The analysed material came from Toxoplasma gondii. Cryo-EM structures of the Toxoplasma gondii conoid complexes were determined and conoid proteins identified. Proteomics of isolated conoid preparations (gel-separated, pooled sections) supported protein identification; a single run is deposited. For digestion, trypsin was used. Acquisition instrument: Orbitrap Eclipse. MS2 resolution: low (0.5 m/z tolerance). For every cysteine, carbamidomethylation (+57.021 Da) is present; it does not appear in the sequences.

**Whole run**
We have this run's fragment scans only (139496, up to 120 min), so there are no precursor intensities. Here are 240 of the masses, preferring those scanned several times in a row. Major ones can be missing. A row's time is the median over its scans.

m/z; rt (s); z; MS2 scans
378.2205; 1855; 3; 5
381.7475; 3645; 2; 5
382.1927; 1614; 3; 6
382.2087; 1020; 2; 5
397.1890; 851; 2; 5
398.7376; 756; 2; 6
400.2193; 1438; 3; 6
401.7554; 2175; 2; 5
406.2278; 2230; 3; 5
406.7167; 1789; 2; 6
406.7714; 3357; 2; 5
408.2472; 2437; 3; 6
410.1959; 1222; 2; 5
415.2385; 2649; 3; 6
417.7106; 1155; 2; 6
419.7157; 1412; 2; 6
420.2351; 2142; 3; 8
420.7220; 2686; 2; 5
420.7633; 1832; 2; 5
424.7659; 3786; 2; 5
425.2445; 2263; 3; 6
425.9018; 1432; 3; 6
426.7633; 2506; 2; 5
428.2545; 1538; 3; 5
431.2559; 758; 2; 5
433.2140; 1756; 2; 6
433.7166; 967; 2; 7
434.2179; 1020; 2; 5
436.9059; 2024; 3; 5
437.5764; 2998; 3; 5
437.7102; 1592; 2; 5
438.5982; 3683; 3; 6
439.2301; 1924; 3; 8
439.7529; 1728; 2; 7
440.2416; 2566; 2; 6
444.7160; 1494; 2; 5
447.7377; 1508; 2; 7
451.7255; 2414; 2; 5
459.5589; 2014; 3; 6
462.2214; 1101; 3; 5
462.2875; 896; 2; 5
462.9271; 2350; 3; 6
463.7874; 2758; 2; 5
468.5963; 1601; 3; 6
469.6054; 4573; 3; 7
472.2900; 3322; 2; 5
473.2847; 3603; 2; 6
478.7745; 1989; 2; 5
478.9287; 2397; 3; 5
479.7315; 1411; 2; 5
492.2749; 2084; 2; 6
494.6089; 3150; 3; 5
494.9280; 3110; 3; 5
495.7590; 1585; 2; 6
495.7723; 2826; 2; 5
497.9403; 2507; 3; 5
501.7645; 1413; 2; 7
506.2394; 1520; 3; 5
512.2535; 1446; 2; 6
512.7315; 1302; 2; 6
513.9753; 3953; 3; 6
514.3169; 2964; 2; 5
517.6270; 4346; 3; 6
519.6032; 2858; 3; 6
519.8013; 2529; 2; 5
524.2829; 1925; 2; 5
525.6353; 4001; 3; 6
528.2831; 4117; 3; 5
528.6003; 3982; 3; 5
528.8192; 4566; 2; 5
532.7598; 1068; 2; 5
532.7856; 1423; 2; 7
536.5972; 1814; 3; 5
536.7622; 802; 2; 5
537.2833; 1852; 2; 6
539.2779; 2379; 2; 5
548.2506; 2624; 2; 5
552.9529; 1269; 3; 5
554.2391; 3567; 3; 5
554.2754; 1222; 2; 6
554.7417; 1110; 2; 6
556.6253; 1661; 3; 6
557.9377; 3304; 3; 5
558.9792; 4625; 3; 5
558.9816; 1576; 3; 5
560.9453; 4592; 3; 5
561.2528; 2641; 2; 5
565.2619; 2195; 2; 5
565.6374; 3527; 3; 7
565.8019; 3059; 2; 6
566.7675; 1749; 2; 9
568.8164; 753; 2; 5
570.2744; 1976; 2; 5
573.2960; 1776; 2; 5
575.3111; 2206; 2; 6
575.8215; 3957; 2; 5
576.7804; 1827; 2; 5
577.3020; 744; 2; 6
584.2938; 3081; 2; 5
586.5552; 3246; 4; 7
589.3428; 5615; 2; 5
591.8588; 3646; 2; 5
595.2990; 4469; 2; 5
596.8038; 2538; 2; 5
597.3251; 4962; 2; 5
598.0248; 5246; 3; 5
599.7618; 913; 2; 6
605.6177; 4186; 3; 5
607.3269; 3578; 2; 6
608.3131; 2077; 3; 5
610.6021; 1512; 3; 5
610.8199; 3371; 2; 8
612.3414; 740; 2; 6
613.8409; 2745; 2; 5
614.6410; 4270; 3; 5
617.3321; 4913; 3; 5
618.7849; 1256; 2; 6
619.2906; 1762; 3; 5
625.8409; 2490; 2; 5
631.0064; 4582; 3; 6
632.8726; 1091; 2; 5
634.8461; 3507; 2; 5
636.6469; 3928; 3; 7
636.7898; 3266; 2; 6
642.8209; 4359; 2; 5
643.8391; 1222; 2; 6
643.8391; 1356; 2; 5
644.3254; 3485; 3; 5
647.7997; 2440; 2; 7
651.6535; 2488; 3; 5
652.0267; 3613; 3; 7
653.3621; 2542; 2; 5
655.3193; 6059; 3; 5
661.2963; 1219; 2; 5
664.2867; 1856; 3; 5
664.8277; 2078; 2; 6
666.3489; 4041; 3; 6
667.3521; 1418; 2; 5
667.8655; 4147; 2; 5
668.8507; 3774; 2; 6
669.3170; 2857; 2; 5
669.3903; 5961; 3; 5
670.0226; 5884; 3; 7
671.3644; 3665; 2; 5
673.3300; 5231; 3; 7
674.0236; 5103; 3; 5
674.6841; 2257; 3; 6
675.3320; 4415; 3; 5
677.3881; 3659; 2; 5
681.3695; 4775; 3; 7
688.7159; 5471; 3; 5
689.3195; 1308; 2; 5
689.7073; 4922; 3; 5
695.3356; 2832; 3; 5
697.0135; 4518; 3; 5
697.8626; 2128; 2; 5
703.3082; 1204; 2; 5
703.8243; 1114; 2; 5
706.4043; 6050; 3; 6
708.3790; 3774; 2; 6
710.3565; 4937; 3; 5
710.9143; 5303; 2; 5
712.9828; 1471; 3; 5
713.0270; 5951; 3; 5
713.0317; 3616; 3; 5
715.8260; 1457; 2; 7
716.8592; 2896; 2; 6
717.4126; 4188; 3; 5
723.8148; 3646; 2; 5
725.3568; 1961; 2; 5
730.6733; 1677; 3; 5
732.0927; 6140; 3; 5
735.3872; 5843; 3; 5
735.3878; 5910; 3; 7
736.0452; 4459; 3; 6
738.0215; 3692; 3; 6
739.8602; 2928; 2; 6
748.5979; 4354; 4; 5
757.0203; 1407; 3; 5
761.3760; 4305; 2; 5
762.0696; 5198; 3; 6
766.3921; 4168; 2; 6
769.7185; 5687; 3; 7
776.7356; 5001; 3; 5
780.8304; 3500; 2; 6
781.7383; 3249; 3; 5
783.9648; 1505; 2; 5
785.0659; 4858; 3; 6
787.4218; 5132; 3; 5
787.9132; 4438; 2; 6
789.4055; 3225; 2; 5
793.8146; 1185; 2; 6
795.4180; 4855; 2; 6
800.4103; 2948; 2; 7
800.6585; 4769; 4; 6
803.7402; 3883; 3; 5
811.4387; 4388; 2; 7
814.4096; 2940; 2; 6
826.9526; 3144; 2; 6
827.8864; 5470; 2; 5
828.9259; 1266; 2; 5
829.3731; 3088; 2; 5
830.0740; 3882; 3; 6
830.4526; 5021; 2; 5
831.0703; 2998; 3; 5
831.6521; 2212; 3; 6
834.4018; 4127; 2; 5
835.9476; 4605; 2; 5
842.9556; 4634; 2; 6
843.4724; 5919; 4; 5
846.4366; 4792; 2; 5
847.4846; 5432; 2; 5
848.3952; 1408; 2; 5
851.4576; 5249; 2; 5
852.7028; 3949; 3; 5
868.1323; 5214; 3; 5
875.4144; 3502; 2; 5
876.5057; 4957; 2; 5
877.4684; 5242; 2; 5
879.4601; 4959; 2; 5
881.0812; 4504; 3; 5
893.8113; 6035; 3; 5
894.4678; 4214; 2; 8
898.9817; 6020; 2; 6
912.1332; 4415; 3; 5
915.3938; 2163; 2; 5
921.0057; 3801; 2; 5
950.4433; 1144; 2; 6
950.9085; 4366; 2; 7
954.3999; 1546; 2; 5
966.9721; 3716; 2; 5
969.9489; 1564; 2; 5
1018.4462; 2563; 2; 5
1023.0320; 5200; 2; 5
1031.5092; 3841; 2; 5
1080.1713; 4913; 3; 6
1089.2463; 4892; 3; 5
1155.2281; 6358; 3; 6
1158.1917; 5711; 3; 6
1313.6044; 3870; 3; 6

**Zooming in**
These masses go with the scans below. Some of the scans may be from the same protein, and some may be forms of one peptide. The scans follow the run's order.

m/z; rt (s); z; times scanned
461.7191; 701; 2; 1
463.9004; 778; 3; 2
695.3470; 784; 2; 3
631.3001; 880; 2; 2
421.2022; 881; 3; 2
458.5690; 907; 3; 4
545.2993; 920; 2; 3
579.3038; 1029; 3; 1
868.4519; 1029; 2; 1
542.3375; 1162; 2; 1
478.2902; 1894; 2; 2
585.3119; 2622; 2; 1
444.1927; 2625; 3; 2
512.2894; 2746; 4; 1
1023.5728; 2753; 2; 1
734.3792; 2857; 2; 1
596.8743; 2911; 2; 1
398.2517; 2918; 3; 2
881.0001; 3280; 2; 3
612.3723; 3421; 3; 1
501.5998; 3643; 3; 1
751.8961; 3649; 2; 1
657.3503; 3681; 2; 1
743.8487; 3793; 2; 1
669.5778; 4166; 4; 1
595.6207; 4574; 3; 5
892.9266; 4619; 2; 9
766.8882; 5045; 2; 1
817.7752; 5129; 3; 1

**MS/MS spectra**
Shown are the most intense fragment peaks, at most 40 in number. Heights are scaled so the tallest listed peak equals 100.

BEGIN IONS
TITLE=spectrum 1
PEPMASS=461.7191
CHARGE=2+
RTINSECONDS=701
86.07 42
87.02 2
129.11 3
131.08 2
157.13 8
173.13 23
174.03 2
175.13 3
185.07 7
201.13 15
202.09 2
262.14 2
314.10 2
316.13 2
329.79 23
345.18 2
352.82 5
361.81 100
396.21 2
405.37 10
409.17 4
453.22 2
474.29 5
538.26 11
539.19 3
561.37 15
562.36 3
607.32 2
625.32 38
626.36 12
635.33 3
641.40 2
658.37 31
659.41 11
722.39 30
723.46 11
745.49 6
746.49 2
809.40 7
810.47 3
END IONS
Peak annotations:
157.13 → y(1)-H2O
173.13 → a(2)
175.13 → y(1)
201.13 → b(2)
262.14 → y(2)
352.82 → y(6)-H2O++
361.81 → y(6)++
405.37 → y(7)++
409.17 → y(3)
538.26 → y(4)
539.19 → y(4) iso1
607.32 → y(5)-H2O
625.32 → y(5)
626.36 → y(5) iso1
722.39 → y(6)
723.46 → y(6) iso1
809.40 → y(7)
810.47 → y(7) iso1
Ranked matches:
1) ISPSEM(ox)SR - high, 99%

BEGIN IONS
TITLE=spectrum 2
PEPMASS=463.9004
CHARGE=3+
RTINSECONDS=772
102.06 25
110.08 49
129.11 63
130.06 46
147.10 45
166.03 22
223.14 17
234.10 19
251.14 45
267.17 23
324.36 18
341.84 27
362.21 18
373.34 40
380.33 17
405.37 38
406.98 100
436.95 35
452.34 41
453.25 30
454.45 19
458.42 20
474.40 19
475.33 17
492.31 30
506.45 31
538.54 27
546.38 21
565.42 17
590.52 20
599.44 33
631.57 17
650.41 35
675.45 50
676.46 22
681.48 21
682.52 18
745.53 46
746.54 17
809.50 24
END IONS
Peak annotations:
110.08 → immonium H
129.11 → y(1)-H2O
147.10 → y(1)
405.37 → y(7)++
452.34 → b(4)
538.54 → y(9)++
565.42 → y(5)
631.57 → y(11)++
809.50 → y(7)
Ranked matches:
1) KSVHEPM(ox)M(ox)TGLK - high, 99%

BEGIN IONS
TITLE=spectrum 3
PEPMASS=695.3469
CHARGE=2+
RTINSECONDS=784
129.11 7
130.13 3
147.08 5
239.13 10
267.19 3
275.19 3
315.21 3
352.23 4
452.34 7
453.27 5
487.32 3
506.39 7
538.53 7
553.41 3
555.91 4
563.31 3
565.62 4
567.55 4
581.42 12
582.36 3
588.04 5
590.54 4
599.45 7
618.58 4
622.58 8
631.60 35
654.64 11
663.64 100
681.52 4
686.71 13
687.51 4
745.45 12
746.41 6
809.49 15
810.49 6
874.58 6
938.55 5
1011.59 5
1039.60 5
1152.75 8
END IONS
Same neutral mass as scan 2, in a different charge state and at about the same time. Recurring here: that scan's b(4), y(1), y(7), y(9)++ and y(11)++.
Peak annotations:
129.11 → y(1)-H2O
147.08 → y(1)
315.21 → b(3)
452.34 → b(4)
538.53 → y(9)++
553.41 → a(5)
563.31 → b(5)-H2O
581.42 → b(5)
582.36 → b(5) iso1
588.04 → y(10)++
631.60 → y(11)++
686.71 → prec-H2O++
809.49 → y(7)
810.49 → y(7) iso1
938.55 → y(8)
Ranked matches:
1) KSVHEPM(ox)M(ox)TGLK - high, 99%

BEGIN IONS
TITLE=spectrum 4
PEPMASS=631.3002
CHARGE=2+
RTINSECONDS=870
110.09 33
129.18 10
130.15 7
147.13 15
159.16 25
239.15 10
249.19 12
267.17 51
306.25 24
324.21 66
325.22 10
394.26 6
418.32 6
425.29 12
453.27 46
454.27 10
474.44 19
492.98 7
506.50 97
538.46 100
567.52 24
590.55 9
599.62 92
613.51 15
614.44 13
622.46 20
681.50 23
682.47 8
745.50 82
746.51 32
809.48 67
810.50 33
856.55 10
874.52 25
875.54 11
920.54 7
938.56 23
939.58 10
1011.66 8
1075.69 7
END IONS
Relative to scan 3, this peptide measures about 128.09 Da lighter. Recurring here: scan 3's y(1), y(7), y(8) and y(9)++. Shifted by that mass: that scan's b(4) to 324.21 (b(3) here), b(5) to 453.27 (b(4) here).
Peak annotations:
110.09 → immonium H
129.18 → y(1)-H2O
147.13 → y(1)
159.16 → a(2)
306.25 → b(3)-H2O
324.21 → b(3)
418.32 → y(4)
425.29 → a(4)
453.27 → b(4)
454.27 → b(4) iso1
492.98 → b(9)-H2O++
538.46 → y(9)++
622.46 → prec-H2O++
809.48 → y(7)
810.50 → y(7) iso1
920.54 → y(8)-H2O
938.56 → y(8)
939.58 → y(8) iso1
1075.69 → y(9)
Ranked matches:
1) SVHEPM(ox)M(ox)TGLK - high, 99%

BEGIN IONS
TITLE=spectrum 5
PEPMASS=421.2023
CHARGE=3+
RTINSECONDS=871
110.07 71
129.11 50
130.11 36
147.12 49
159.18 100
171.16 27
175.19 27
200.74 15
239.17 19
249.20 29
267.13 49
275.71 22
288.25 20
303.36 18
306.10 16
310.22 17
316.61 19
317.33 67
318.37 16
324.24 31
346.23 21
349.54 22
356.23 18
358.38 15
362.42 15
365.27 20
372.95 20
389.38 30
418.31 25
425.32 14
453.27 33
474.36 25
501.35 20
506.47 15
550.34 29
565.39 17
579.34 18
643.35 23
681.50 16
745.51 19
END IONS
Same neutral mass as scan 4, in a different charge state and at about the same time. Shared peaks include that scan's b(3), b(4), y(1) and y(4).
Peak annotations:
110.07 → immonium H
129.11 → y(1)-H2O
147.12 → y(1)
159.18 → a(2)
275.71 → b(5)++
317.33 → y(3)
324.24 → b(3)
349.54 → b(6)++
418.31 → y(4)
425.32 → a(4)
453.27 → b(4)
550.34 → b(5)
565.39 → y(5)
Ranked matches:
1) SVHEPM(ox)M(ox)TGLK - high, 99%

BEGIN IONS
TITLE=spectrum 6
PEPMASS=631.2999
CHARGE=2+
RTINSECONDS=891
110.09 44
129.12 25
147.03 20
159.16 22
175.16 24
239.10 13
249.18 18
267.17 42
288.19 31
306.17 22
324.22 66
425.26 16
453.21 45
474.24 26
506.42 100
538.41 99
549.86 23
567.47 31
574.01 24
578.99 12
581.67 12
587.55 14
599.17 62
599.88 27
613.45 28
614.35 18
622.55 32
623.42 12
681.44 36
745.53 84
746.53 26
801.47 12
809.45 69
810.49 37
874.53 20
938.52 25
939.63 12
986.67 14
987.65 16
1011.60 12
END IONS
Same neutral mass as scan 5, at another charge and at about the same time. Shared peaks include that scan's b(3), b(4) and y(1).
Peak annotations:
110.09 → immonium H
129.12 → y(1)-H2O
147.03 → y(1)
159.16 → a(2)
306.17 → b(3)-H2O
324.22 → b(3)
425.26 → a(4)
453.21 → b(4)
538.41 → y(9)++
578.99 → y(10)-H2O++
622.55 → prec-H2O++
809.45 → y(7)
810.49 → y(7) iso1
938.52 → y(8)
939.63 → y(8) iso1
Ranked matches:
1) SVHEPM(ox)M(ox)TGLK - high, 99%

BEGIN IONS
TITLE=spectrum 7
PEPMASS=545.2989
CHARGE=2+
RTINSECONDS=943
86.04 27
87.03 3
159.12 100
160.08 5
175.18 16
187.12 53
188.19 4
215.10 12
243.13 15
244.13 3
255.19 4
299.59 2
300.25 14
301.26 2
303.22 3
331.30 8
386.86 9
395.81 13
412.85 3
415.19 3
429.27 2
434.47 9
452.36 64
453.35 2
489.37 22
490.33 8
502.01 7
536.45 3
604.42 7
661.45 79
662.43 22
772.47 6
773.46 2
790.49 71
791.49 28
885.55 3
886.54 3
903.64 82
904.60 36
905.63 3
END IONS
Peak annotations:
86.04 → immonium L/I
159.12 → a(2)
175.18 → y(1)
187.12 → b(2)
300.25 → b(3)
303.22 → y(2)
331.30 → y(6)++
386.86 → y(7)-H2O++
395.81 → y(7)++
429.27 → b(4)
452.36 → y(8)++
489.37 → y(4)
490.33 → y(4) iso1
502.01 → y(9)++
536.45 → prec-H2O++
604.42 → y(5)
661.45 → y(6)
662.43 → y(6) iso1
772.47 → y(7)-H2O
790.49 → y(7)
791.49 → y(7) iso1
885.55 → y(8)-H2O
886.54 → y(8)-NH3
903.64 → y(8)
904.60 → y(8) iso1
Ranked matches:
1) SVLEGDSVKR - high, 99%

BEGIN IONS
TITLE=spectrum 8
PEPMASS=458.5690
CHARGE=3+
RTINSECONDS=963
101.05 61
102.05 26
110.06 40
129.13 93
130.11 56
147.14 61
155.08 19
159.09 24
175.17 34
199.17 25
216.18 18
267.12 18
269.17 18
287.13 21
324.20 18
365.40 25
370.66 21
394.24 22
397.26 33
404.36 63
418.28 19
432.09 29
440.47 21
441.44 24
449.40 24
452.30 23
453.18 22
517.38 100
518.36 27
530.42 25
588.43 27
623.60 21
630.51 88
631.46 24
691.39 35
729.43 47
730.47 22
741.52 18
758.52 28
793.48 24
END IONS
Relative to scan 3, this peptide measures about 15.99 Da lighter. Shared peaks include scan 3's b(4) and y(1). Shifted by that mass, divided by the ion's charge: scan 3's y(7) to 793.48, y(9)++ to 530.42, y(11)++ to 623.60.
Peak annotations:
101.05 → a(1)
110.06 → immonium H
129.13 → y(1)-H2O
147.14 → y(1)
159.09 → y(3)++
199.17 → b(2)-NH3
216.18 → b(2)
287.13 → a(3)
397.26 → y(7)++
418.28 → y(4)
452.30 → b(4)
530.42 → y(9)++
623.60 → y(11)++
793.48 → y(7)
Ranked matches:
1) KSVHEPMM(ox)TGLK - low, 60%
2) KSVHEPM(ox)MTGLK - low, 40%

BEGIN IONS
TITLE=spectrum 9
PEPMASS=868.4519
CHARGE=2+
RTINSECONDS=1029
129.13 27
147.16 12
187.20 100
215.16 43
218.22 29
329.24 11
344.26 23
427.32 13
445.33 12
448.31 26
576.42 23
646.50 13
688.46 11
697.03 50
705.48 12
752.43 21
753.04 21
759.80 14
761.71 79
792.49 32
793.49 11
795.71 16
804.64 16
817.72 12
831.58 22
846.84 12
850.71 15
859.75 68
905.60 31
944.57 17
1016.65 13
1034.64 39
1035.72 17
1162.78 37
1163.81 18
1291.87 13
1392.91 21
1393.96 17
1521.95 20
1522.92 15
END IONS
Peak annotations:
129.13 → y(1)-H2O
147.16 → y(1)
187.20 → a(2)
215.16 → b(2)
218.22 → y(2)
329.24 → y(3)-H2O
344.26 → b(3)
427.32 → b(4)-H2O
445.33 → b(4)
448.31 → y(4)
576.42 → y(5)
646.50 → y(11)++
688.46 → y(6)-NH3
697.03 → y(12)++
705.48 → y(6)
752.43 → y(13)-H2O++
761.71 → y(13)++
792.49 → y(7)
793.49 → y(7) iso1
795.71 → b(14)++
831.58 → b(7)
859.75 → prec-H2O++
905.60 → y(8)
944.57 → b(8)
1016.65 → y(9)-H2O
1034.64 → y(9)
1035.72 → y(9) iso1
1162.78 → y(10)
1163.81 → y(10) iso1
1291.87 → y(11)
1392.91 → y(12)
1393.96 → y(12) iso1
1521.95 → y(13)
1522.92 → y(13) iso1
Ranked matches:
1) TIETEKELSEKTEAK - high, 99%

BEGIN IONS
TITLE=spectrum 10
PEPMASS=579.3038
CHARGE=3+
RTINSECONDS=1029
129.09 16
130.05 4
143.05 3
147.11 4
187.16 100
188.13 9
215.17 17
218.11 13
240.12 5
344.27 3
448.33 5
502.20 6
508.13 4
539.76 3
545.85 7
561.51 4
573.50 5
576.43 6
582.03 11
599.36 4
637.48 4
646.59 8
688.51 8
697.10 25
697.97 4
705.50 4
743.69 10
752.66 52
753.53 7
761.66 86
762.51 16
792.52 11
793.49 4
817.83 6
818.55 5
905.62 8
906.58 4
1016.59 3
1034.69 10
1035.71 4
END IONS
The same neutral mass as scan 9, at another charge and at about the same time. Shared peaks include scan 9's y(5), y(6), y(7), y(8), y(9), y(11)++, y(12)++ and y(13)++.
Peak annotations:
147.11 → y(1)
187.16 → a(2)
215.17 → b(2)
218.11 → y(2)
344.27 → b(3)
448.33 → y(4)
576.43 → y(5)
582.03 → y(10)++
637.48 → y(11)-H2O++
646.59 → y(11)++
697.10 → y(12)++
705.50 → y(6)
752.66 → y(13)-H2O++
761.66 → y(13)++
792.52 → y(7)
793.49 → y(7) iso1
905.62 → y(8)
906.58 → y(8) iso1
1016.59 → y(9)-H2O
1034.69 → y(9)
1035.71 → y(9) iso1
Ranked matches:
1) TIETEKELSEKTEAK - high, 99%

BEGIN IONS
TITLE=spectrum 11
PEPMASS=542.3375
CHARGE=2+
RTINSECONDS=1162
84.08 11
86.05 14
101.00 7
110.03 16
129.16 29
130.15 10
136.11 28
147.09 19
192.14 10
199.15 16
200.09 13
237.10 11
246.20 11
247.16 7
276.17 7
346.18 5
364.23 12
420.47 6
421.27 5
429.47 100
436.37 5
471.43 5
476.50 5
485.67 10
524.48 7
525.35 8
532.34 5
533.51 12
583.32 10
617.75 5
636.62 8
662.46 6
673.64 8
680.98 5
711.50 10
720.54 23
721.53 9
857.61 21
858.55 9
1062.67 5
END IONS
Peak annotations:
110.03 → immonium H
129.16 → y(1)-H2O
147.09 → y(1)
199.15 → a(2)
346.18 → b(3)-H2O
364.23 → b(3)
429.47 → y(7)++
532.34 → y(4)-H2O
533.51 → prec-H2O++
662.46 → b(6)
720.54 → y(6)
721.53 → y(6) iso1
857.61 → y(7)
858.55 → y(7) iso1
Ranked matches:
1) LIHGIQFKK - high, 99%

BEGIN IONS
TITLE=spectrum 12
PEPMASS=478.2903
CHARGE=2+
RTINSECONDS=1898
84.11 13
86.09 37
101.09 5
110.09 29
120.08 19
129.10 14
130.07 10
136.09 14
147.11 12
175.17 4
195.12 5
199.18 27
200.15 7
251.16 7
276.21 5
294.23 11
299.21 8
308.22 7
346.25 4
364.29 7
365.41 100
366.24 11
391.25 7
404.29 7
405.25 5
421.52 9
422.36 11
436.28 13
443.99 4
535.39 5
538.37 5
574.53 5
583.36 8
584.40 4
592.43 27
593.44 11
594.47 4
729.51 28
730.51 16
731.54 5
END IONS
Compared with scan 11, the neutral mass is about 128.09 Da lighter. Recurring here: scan 11's b(3) and y(1). Shifted by that mass, divided by the ion's charge: scan 11's y(6) to 592.43 (y(5) here), y(7) to 729.51 (y(6) here), y(7)++ to 365.41 (y(6)++ here).
Peak annotations:
110.09 → immonium H
120.08 → immonium F
129.10 → y(1)-H2O
147.11 → y(1)
199.18 → a(2)
276.21 → y(2)-H2O
294.23 → y(2)
346.25 → b(3)-H2O
364.29 → b(3)
365.41 → y(6)++
422.36 → y(3)
535.39 → y(4)
592.43 → y(5)
593.44 → y(5) iso1
729.51 → y(6)
730.51 → y(6) iso1
Ranked matches:
1) LIHGIQFK - high, 99%

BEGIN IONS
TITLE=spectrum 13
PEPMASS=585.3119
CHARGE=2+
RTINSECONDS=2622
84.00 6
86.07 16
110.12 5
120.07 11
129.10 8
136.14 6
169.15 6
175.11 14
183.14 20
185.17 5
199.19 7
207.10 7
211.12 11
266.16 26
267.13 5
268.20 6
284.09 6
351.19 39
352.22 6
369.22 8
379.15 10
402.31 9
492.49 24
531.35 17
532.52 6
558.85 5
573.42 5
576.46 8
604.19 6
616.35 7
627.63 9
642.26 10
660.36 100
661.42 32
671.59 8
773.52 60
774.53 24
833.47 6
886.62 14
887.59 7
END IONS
Peak annotations:
86.07 → immonium L/I
169.15 → b(2)-H2O
175.11 → y(1)
266.16 → b(3)-H2O
284.09 → b(3)
369.22 → a(4)
379.15 → b(4)-H2O
402.31 → y(3)
492.49 → y(8)++
531.35 → y(4)
532.52 → y(4) iso1
576.46 → prec-H2O++
660.36 → y(5)
661.42 → y(5) iso1
773.52 → y(6)
774.53 → y(6) iso1
886.62 → y(7)
887.59 → y(7) iso1
Ranked matches:
1) EGPLIEENIR - high, 99%

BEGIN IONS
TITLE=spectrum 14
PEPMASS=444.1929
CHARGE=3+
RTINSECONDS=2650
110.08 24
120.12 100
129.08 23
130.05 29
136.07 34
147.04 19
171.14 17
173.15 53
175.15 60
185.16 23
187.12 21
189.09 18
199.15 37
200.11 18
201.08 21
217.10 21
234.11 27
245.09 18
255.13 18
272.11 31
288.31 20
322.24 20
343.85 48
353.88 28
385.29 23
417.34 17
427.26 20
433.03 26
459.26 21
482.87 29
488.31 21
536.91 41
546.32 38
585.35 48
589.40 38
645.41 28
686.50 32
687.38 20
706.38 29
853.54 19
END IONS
Peak annotations: nothing assigned
Ranked matches: no reliable match

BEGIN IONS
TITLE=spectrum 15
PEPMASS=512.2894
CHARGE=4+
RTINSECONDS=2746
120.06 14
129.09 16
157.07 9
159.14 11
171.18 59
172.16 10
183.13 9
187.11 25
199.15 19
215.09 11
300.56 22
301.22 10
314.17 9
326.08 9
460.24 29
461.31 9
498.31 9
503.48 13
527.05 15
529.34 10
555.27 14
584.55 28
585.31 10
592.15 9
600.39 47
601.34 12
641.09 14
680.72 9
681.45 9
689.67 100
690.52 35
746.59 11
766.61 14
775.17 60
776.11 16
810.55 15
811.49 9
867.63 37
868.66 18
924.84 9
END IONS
Peak annotations:
157.07 → y(1)-H2O
171.18 → a(2)
199.15 → b(2)
314.17 → b(3)
460.24 → y(13)+++
503.48 → y(4)
527.05 → y(10)++
555.27 → b(6)
584.55 → y(11)++
600.39 → y(5)
601.34 → y(5) iso1
641.09 → y(12)++
689.67 → y(13)++
746.59 → y(14)++
775.17 → y(15)++
810.55 → y(7)
811.49 → y(7) iso1
867.63 → y(8)
868.66 → y(8) iso1
924.84 → y(18)++
Ranked matches:
1) VVDALGNPIDGKGPIPAKER - high, 99%

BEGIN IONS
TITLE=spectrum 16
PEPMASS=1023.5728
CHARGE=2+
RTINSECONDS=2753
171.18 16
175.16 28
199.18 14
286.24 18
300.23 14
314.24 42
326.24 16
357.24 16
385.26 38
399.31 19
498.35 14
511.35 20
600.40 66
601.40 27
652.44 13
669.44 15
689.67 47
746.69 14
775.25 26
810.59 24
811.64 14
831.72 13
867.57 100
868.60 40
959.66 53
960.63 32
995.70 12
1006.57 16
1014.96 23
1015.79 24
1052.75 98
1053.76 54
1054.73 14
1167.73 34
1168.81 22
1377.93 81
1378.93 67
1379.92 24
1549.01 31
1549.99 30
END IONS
The same neutral mass as scan 15, at another charge and at about the same time. The peaks in common include scan 15's b(2), b(3), y(5), y(7), y(8), y(13)++, y(14)++ and y(15)++.
Peak annotations:
171.18 → a(2)
175.16 → y(1)
199.18 → b(2)
286.24 → a(3) or y(2)-H2O
314.24 → b(3)
357.24 → a(4)
385.26 → b(4)
498.35 → b(5)
600.40 → y(5)
601.40 → y(5) iso1
652.44 → b(7)-NH3
669.44 → b(7)
689.67 → y(13)++
746.69 → y(14)++
775.25 → y(15)++
810.59 → y(7)
811.64 → y(7) iso1
831.72 → y(16)++
867.57 → y(8)
868.60 → y(8) iso1
995.70 → y(9)
1014.96 → prec-H2O++
1052.75 → y(10)
1053.76 → y(10) iso1
1167.73 → y(11)
1168.81 → y(11) iso1
1377.93 → y(13)
1378.93 → y(13) iso1
1549.01 → y(15)
1549.99 → y(15) iso1
Ranked matches:
1) VVDALGNPIDGKGPIPAKER - high, 99%

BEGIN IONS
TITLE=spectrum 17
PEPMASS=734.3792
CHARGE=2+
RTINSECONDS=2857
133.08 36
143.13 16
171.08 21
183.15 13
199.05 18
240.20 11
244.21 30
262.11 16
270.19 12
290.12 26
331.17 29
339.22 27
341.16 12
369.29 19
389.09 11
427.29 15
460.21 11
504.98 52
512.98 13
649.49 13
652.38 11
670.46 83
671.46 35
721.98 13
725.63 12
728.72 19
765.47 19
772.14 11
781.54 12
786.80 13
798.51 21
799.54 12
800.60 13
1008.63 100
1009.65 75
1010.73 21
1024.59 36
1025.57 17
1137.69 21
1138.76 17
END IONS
Peak annotations:
143.13 → a(2)
171.08 → b(2)
244.21 → y(2)
331.17 → b(3)
339.22 → y(3)-H2O
460.21 → b(4)
504.98 → y(9)++
649.49 → y(11)++
652.38 → b(6)-H2O or y(6)-H2O
670.46 → y(6)
671.46 → y(6) iso1
725.63 → prec-H2O++
781.54 → y(7)-NH3 or b(7)-NH3
798.51 → y(7)
799.54 → y(7) iso1
1008.63 → y(9)
1009.65 → y(9) iso1
1137.69 → y(10)
1138.76 → y(10) iso1
Ranked matches:
1) VACEPLQPSELPK - high, 99%

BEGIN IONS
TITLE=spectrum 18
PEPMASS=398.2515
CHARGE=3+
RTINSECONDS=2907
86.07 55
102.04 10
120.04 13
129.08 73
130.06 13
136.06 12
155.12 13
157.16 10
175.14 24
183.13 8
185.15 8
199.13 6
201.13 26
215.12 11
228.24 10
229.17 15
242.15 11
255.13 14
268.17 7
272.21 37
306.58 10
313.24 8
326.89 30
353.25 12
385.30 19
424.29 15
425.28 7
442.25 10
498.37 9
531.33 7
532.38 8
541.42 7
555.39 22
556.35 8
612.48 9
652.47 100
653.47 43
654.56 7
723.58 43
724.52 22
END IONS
Peak annotations:
86.07 → immonium L/I
157.16 → y(1)-H2O
175.14 → y(1)
201.13 → a(2)
229.17 → b(2)
255.13 → y(2)-NH3
272.21 → y(2)
326.89 → y(6)++
385.30 → y(3)
498.37 → y(4)
541.42 → b(5)
555.39 → y(5)
556.35 → y(5) iso1
652.47 → y(6)
653.47 → y(6) iso1
723.58 → y(7)
724.52 → y(7) iso1
Ranked matches:
1) VELKAPGIIPR - high, 99%

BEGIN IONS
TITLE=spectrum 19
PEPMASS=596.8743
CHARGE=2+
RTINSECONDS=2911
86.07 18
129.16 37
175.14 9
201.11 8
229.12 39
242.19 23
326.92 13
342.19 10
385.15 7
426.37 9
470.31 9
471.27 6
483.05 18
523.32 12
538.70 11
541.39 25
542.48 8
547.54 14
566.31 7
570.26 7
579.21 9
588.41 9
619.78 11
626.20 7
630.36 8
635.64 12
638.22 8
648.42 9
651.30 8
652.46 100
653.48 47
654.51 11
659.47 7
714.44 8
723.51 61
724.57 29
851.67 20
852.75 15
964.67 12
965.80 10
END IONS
Same neutral mass as scan 18, in a different charge state and at about the same time. Shared peaks include scan 18's b(2), b(5), y(1), y(3), y(6), y(6)++ and y(7).
Peak annotations:
86.07 → immonium L/I
175.14 → y(1)
201.11 → a(2)
229.12 → b(2)
326.92 → y(6)++
342.19 → b(3)
385.15 → y(3)
426.37 → y(8)++
470.31 → b(4)
483.05 → y(9)++
523.32 → b(5)-H2O
541.39 → b(5)
542.48 → b(5) iso1
547.54 → y(10)++
638.22 → b(6)
652.46 → y(6)
653.48 → y(6) iso1
723.51 → y(7)
724.57 → y(7) iso1
851.67 → y(8)
964.67 → y(9)
Ranked matches:
1) VELKAPGIIPR - high, 99%

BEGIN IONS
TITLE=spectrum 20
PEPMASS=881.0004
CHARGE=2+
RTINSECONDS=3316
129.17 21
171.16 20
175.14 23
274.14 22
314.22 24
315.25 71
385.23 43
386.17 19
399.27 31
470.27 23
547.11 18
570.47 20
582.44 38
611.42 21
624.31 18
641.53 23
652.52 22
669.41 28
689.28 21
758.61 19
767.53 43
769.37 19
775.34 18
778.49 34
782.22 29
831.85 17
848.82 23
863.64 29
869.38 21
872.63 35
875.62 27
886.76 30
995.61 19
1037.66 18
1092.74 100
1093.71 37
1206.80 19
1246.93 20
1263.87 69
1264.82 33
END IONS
Compared with scan 15, the neutral mass is about 285.14 Da lighter. Shared peaks include that scan's b(3). Shifted by that mass, divided by the ion's charge: that scan's y(5) to 315.25 (y(3) here), y(8) to 582.44 (y(6) here), y(13)++ to 547.11 (y(11)++ here), y(18)++ to 782.22 (y(16)++ here).
Peak annotations:
129.17 → y(1)-H2O
171.16 → a(2)
314.22 → b(3)
315.25 → y(3)
385.23 → b(4)
470.27 → a(5)
547.11 → y(11)++
582.44 → y(6)
652.52 → b(7)-NH3
669.41 → b(7)
689.28 → y(14)++
767.53 → y(8)
782.22 → y(16)++
831.85 → y(17)++
995.61 → y(10)
1092.74 → y(11)
1093.71 → y(11) iso1
1206.80 → y(12)
1263.87 → y(13)
1264.82 → y(13) iso1
Ranked matches:
1) VVDALGNPIDGKGPIPAK - high, 99%

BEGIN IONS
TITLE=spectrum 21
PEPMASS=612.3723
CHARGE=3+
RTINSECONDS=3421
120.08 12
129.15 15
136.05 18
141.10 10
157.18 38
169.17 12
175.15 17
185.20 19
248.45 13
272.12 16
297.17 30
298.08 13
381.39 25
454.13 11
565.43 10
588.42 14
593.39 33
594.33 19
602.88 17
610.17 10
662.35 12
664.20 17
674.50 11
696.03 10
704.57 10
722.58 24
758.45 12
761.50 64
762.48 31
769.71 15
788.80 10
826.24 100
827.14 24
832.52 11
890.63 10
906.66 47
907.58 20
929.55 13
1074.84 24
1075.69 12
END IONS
Peak annotations:
157.18 → a(2) or y(1)-H2O
175.15 → y(1)
185.20 → b(2)
297.17 → y(5)++
381.39 → y(7)++
454.13 → b(8)++
593.39 → y(5)
761.50 → y(7)
762.48 → y(7) iso1
769.71 → y(14)++
826.24 → y(15)++
832.52 → y(8)
906.66 → b(8)
907.58 → b(8) iso1
929.55 → y(9)
1074.84 → b(10)
1075.69 → b(10) iso1
Ranked matches:
1) AILLRPLEPAPAPHLAR - high, 99%

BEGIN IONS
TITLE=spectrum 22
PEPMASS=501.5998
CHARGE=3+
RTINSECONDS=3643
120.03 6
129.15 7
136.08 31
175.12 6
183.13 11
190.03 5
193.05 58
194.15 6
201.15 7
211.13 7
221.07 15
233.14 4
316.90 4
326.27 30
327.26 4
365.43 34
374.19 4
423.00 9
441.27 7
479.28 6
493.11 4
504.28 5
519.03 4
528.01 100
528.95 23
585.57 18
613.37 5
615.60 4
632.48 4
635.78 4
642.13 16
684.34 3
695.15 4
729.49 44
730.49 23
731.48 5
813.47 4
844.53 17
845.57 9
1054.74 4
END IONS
Peak annotations:
136.08 → immonium Y
175.12 → y(1)
193.05 → a(2)
221.07 → b(2)
316.90 → y(5)++
365.43 → y(6)++
423.00 → y(7)++
479.28 → y(8)++
504.28 → y(4)
528.01 → y(9)++
585.57 → y(10)++
632.48 → y(5)
642.13 → y(11)++
729.49 → y(6)
730.49 → y(6) iso1
844.53 → y(7)
845.57 → y(7) iso1
1054.74 → y(9)
Ranked matches:
1) GYLDPLDPKEISR - high, 99%

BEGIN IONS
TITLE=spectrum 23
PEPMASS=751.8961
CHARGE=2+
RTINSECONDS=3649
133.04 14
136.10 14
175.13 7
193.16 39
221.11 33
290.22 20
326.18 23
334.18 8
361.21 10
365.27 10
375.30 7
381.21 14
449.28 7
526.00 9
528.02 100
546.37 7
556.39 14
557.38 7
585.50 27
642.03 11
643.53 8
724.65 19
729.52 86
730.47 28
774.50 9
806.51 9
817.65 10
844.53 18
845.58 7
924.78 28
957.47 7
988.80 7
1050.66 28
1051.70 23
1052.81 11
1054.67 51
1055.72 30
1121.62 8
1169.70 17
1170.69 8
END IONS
Same neutral mass as scan 22, in a different charge state and at about the same time. Recurring here: that scan's y(1), y(6), y(6)++, y(7), y(9), y(9)++, y(10)++ and y(11)++.
Peak annotations:
136.10 → immonium Y
175.13 → y(1)
193.16 → a(2)
221.11 → b(2)
334.18 → b(3)
365.27 → y(6)++
375.30 → y(3)
449.28 → b(4)
528.02 → y(9)++
546.37 → b(5)
585.50 → y(10)++
642.03 → y(11)++
729.52 → y(6)
730.47 → y(6) iso1
774.50 → b(7)
844.53 → y(7)
845.58 → y(7) iso1
957.47 → y(8)
1054.67 → y(9)
1055.72 → y(9) iso1
1169.70 → y(10)
1170.69 → y(10) iso1
Ranked matches:
1) GYLDPLDPKEISR - high, 99%

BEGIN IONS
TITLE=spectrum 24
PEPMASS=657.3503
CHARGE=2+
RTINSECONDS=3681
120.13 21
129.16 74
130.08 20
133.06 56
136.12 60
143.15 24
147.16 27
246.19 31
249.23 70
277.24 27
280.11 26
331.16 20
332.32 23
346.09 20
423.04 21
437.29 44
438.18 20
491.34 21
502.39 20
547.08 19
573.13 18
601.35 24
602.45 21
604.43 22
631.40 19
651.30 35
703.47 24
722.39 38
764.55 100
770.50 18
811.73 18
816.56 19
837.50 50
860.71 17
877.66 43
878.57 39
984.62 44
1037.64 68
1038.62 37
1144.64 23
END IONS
Peak annotations:
129.16 → y(1)-H2O
136.12 → immonium Y
147.16 → y(1)
249.23 → a(2)
277.24 → b(2)
332.32 → y(3)
437.29 → b(3)
502.39 → y(5)
764.55 → y(7)
877.66 → y(8)
1037.64 → y(9)
1038.62 → y(9) iso1
Ranked matches:
1) LYCIYVAVGQK - high, 99%

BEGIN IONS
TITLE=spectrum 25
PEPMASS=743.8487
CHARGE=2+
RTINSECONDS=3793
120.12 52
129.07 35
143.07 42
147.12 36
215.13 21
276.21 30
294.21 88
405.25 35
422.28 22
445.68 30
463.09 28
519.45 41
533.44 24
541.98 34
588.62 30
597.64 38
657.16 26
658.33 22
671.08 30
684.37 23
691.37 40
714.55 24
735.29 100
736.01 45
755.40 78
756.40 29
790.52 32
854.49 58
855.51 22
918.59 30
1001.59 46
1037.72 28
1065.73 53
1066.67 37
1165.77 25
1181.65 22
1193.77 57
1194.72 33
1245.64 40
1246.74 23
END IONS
Peak annotations:
120.12 → immonium F
129.07 → y(1)-H2O
143.07 → b(2)
147.12 → y(1)
276.21 → y(2)-H2O
294.21 → y(2)
405.25 → y(3)-H2O
684.37 → y(5)
714.55 → b(7)-H2O
735.29 → prec-H2O++
755.40 → y(6)
756.40 → y(6) iso1
854.49 → y(7)
855.51 → y(7) iso1
1001.59 → y(8)
1245.64 → y(10)
1246.74 → y(10) iso1
Ranked matches:
1) AAVDEFVAM(ox)NEFK - high, 99%

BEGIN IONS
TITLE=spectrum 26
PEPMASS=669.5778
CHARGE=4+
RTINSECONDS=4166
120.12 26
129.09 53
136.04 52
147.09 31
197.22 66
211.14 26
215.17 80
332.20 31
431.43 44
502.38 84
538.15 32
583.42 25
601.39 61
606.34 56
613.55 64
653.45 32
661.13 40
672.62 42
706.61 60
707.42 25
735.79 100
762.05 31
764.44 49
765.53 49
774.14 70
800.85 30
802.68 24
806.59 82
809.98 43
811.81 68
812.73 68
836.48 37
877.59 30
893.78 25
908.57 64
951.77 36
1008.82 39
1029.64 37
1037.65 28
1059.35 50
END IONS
Compared with scan 24, this peptide measures about 1361.60 Da heavier. Recurring here: scan 24's y(1), y(3), y(5), y(7), y(8) and y(9).
Peak annotations:
129.09 → y(1)-H2O
136.04 → immonium Y
147.09 → y(1)
215.17 → a(2)
332.20 → y(3)
431.43 → y(4)
502.38 → y(5)
583.42 → y(6)-H2O
601.39 → y(6)
706.61 → y(18)+++
735.79 → y(19)+++
764.44 → y(7)
774.14 → y(20)+++
877.59 → y(8)
893.78 → y(15)++
1008.82 → y(17)++
1037.65 → y(9)
1059.35 → y(18)++
Ranked matches:
1) EINDSTDDESKKLYCIYVAVGQK - high, 99%

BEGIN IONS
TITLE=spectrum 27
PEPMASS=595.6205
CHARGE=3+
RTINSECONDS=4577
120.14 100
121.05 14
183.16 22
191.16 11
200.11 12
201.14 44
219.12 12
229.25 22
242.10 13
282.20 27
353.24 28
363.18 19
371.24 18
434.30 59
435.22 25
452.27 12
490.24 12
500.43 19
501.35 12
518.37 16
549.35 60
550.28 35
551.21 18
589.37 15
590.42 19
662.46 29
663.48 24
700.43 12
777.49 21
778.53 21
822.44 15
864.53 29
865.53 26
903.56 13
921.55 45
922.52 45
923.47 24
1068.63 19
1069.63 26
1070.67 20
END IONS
Peak annotations:
120.14 → immonium F
201.14 → a(2)
229.25 → b(2)
282.20 → b(3)-H2O
353.24 → b(4)-H2O
363.18 → y(3)
371.24 → b(4)
434.30 → y(4)
452.27 → y(9)-H2O++ or b(9)-H2O++
500.43 → b(5)-H2O
518.37 → b(5)
549.35 → y(5)
589.37 → b(6)
662.46 → y(6)
700.43 → b(7)-NH3
777.49 → y(7)
864.53 → y(8) or b(8)
903.56 → b(9)-H2O or y(9)-H2O
921.55 → y(9) or b(9)
1068.63 → y(10)
Ranked matches:
1) EVAAFAQFGSDLDASTR - high, 99%

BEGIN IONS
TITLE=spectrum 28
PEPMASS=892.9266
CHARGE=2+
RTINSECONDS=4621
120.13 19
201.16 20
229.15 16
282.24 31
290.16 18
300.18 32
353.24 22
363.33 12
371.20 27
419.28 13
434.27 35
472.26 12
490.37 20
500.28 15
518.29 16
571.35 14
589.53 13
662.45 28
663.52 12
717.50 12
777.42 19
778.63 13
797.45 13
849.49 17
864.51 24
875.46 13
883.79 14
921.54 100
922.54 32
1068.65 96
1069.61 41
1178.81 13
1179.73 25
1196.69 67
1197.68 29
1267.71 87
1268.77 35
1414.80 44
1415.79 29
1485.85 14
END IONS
The same neutral mass as scan 27, at another charge. The peaks in common include scan 27's b(4), b(5), b(6), y(3), y(4), y(6), y(7) and y(10).
Peak annotations:
120.13 → immonium F
201.16 → a(2)
229.15 → b(2)
282.24 → b(3)-H2O
300.18 → b(3)
353.24 → b(4)-H2O
363.33 → y(3)
371.20 → b(4)
434.27 → y(4)
490.37 → a(5)
500.28 → b(5)-H2O
518.29 → b(5)
571.35 → b(6)-H2O
589.53 → b(6)
662.45 → y(6)
663.52 → y(6) iso1
717.50 → b(7)
777.42 → y(7)
864.51 → y(8) or b(8)
883.79 → prec-H2O++
921.54 → y(9)
922.54 → y(9) iso1
1068.65 → y(10)
1069.61 → y(10) iso1
1196.69 → y(11)
1197.68 → y(11) iso1
1267.71 → y(12)
1268.77 → y(12) iso1
1414.80 → y(13)
1415.79 → y(13) iso1
1485.85 → y(14)
Ranked matches:
1) EVAAFAQFGSDLDASTR - high, 99%

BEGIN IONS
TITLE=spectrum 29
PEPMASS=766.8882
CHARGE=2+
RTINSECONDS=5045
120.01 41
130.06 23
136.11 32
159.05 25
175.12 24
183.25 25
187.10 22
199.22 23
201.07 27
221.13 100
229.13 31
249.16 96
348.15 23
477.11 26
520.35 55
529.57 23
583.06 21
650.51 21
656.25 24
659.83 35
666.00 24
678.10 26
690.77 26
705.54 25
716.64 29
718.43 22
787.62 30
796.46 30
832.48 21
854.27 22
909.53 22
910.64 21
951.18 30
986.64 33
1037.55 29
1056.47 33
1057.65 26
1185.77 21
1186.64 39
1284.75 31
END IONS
Peak annotations:
120.01 → immonium F
130.06 → y(1)-NH3
136.11 → immonium Y
221.13 → a(2)
249.16 → b(2)
348.15 → b(3)
520.35 → y(4)
716.64 → y(11)++
796.46 → y(6)
909.53 → y(7)
1056.47 → y(8)
1057.65 → y(8) iso1
1185.77 → y(9)
1284.75 → y(10)
Ranked matches:
1) TFVEFIM(ox)EPLYK - high, 99%

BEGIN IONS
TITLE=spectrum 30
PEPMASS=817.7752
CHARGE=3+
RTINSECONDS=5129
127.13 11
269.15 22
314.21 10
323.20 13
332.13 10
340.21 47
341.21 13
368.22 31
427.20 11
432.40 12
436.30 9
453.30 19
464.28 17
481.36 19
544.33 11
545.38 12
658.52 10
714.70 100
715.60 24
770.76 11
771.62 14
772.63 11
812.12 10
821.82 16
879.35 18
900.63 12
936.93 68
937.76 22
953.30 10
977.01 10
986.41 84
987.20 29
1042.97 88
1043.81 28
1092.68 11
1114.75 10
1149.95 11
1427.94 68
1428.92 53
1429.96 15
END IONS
Peak annotations:
127.13 → a(2)
269.15 → b(3)
340.21 → a(4)
368.22 → b(4)
432.40 → y(4)
453.30 → a(5)
464.28 → b(5)-NH3
481.36 → b(5)
545.38 → y(5)
658.52 → y(6)
714.70 → y(13)++
812.12 → prec-H2O+++
821.82 → y(15)++
879.35 → y(16)++
900.63 → y(8)
936.93 → y(17)++
986.41 → y(18)++
1042.97 → y(19)++
1114.75 → y(10)
1427.94 → y(13)
1428.92 → y(13) iso1
Ranked matches:
1) GPNVLVDDTLPSEVDKNLLGTVR - high, 99%

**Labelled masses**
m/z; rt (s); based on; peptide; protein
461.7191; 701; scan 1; ISPSEM(ox)SR; ATP synthase subunit alpha (A0A7J6K5K9)
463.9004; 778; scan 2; KSVHEPM(ox)M(ox)TGLK; ATP synthase subunit alpha (A0A7J6K5K9)
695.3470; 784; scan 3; KSVHEPM(ox)M(ox)TGLK; ATP synthase subunit alpha (A0A7J6K5K9)
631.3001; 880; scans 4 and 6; SVHEPM(ox)M(ox)TGLK; ATP synthase subunit alpha (A0A7J6K5K9)
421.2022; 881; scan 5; SVHEPM(ox)M(ox)TGLK; ATP synthase subunit alpha (A0A7J6K5K9)
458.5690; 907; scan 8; KSVHEPMM(ox)TGLK (site uncertain); ATP synthase subunit alpha (A0A7J6K5K9)
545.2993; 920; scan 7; SVLEGDSVKR; ATP synthase subunit alpha (A0A7J6K5K9)
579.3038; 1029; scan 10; TIETEKELSEKTEAK; ATP synthase subunit alpha (A0A7J6K5K9)
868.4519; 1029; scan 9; TIETEKELSEKTEAK; ATP synthase subunit alpha (A0A7J6K5K9)
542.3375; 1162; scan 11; LIHGIQFKK; RPL31
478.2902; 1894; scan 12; LIHGIQFK; RPL31
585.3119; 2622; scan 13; EGPLIEENIR; Elongation factor 2 family protein (S8GGS4)
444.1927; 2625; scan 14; unknown; -
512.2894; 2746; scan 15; VVDALGNPIDGKGPIPAKER; ATP synthase subunit alpha (A0A7J6K5K9)
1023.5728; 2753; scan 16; VVDALGNPIDGKGPIPAKER; ATP synthase subunit alpha (A0A7J6K5K9)
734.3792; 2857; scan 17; VACEPLQPSELPK; Elongation factor 2 family protein (S8GGS4)
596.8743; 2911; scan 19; VELKAPGIIPR; ATP synthase subunit alpha (A0A7J6K5K9)
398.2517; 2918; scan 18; VELKAPGIIPR; ATP synthase subunit alpha (A0A7J6K5K9)
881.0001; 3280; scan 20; VVDALGNPIDGKGPIPAK; ATP synthase subunit alpha (A0A7J6K5K9)
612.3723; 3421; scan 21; AILLRPLEPAPAPHLAR; Elongation factor 2 family protein (S8GGS4)
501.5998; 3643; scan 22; GYLDPLDPKEISR; ATP synthase subunit alpha (A0A7J6K5K9)
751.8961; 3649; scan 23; GYLDPLDPKEISR; ATP synthase subunit alpha (A0A7J6K5K9)
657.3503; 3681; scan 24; LYCIYVAVGQK; ATP synthase subunit alpha (A0A7J6K5K9)
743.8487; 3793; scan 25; AAVDEFVAM(ox)NEFK; ATP synthase subunit alpha (A0A7J6K5K9)
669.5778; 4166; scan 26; EINDSTDDESKKLYCIYVAVGQK; ATP synthase subunit alpha (A0A7J6K5K9)
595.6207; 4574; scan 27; EVAAFAQFGSDLDASTR; ATP synthase subunit alpha (A0A7J6K5K9)
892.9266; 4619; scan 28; EVAAFAQFGSDLDASTR; ATP synthase subunit alpha (A0A7J6K5K9)
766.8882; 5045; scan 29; TFVEFIM(ox)EPLYK; Elongation factor 2 family protein (S8GGS4)
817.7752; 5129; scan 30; GPNVLVDDTLPSEVDKNLLGTVR; Elongation factor 2 family protein (S8GGS4)

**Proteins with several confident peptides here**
- Scans 1, 2, 3, 4, 5, 6, 7, 8, 9, 10, 15, 16, 18, 19, 20, 22, 23, 24, 25, 26, 27 and 28: 13 peptides of ATP synthase subunit alpha (TGRH88_034710, A0A7J6K5K9). These scans cover residues 54-61, 132-141, 158-177, 180-202, 239-261, 451-467, 503-515, 534-548 and 551-563 of its 565 residues.
- Scans 11 and 12: 2 peptides of Ribosomal protein RPL31 (RPL31, A0A125YYY3). These scans cover residues 27-35 of its 120 residues.
- Scans 13, 17, 21, 29 and 30: 5 peptides of Elongation factor 2 family protein (TGME49_286080, S8GGS4). These scans cover residues 405-416, 629-641, 780-802, 815-824 and 954-970 of its 1008 residues.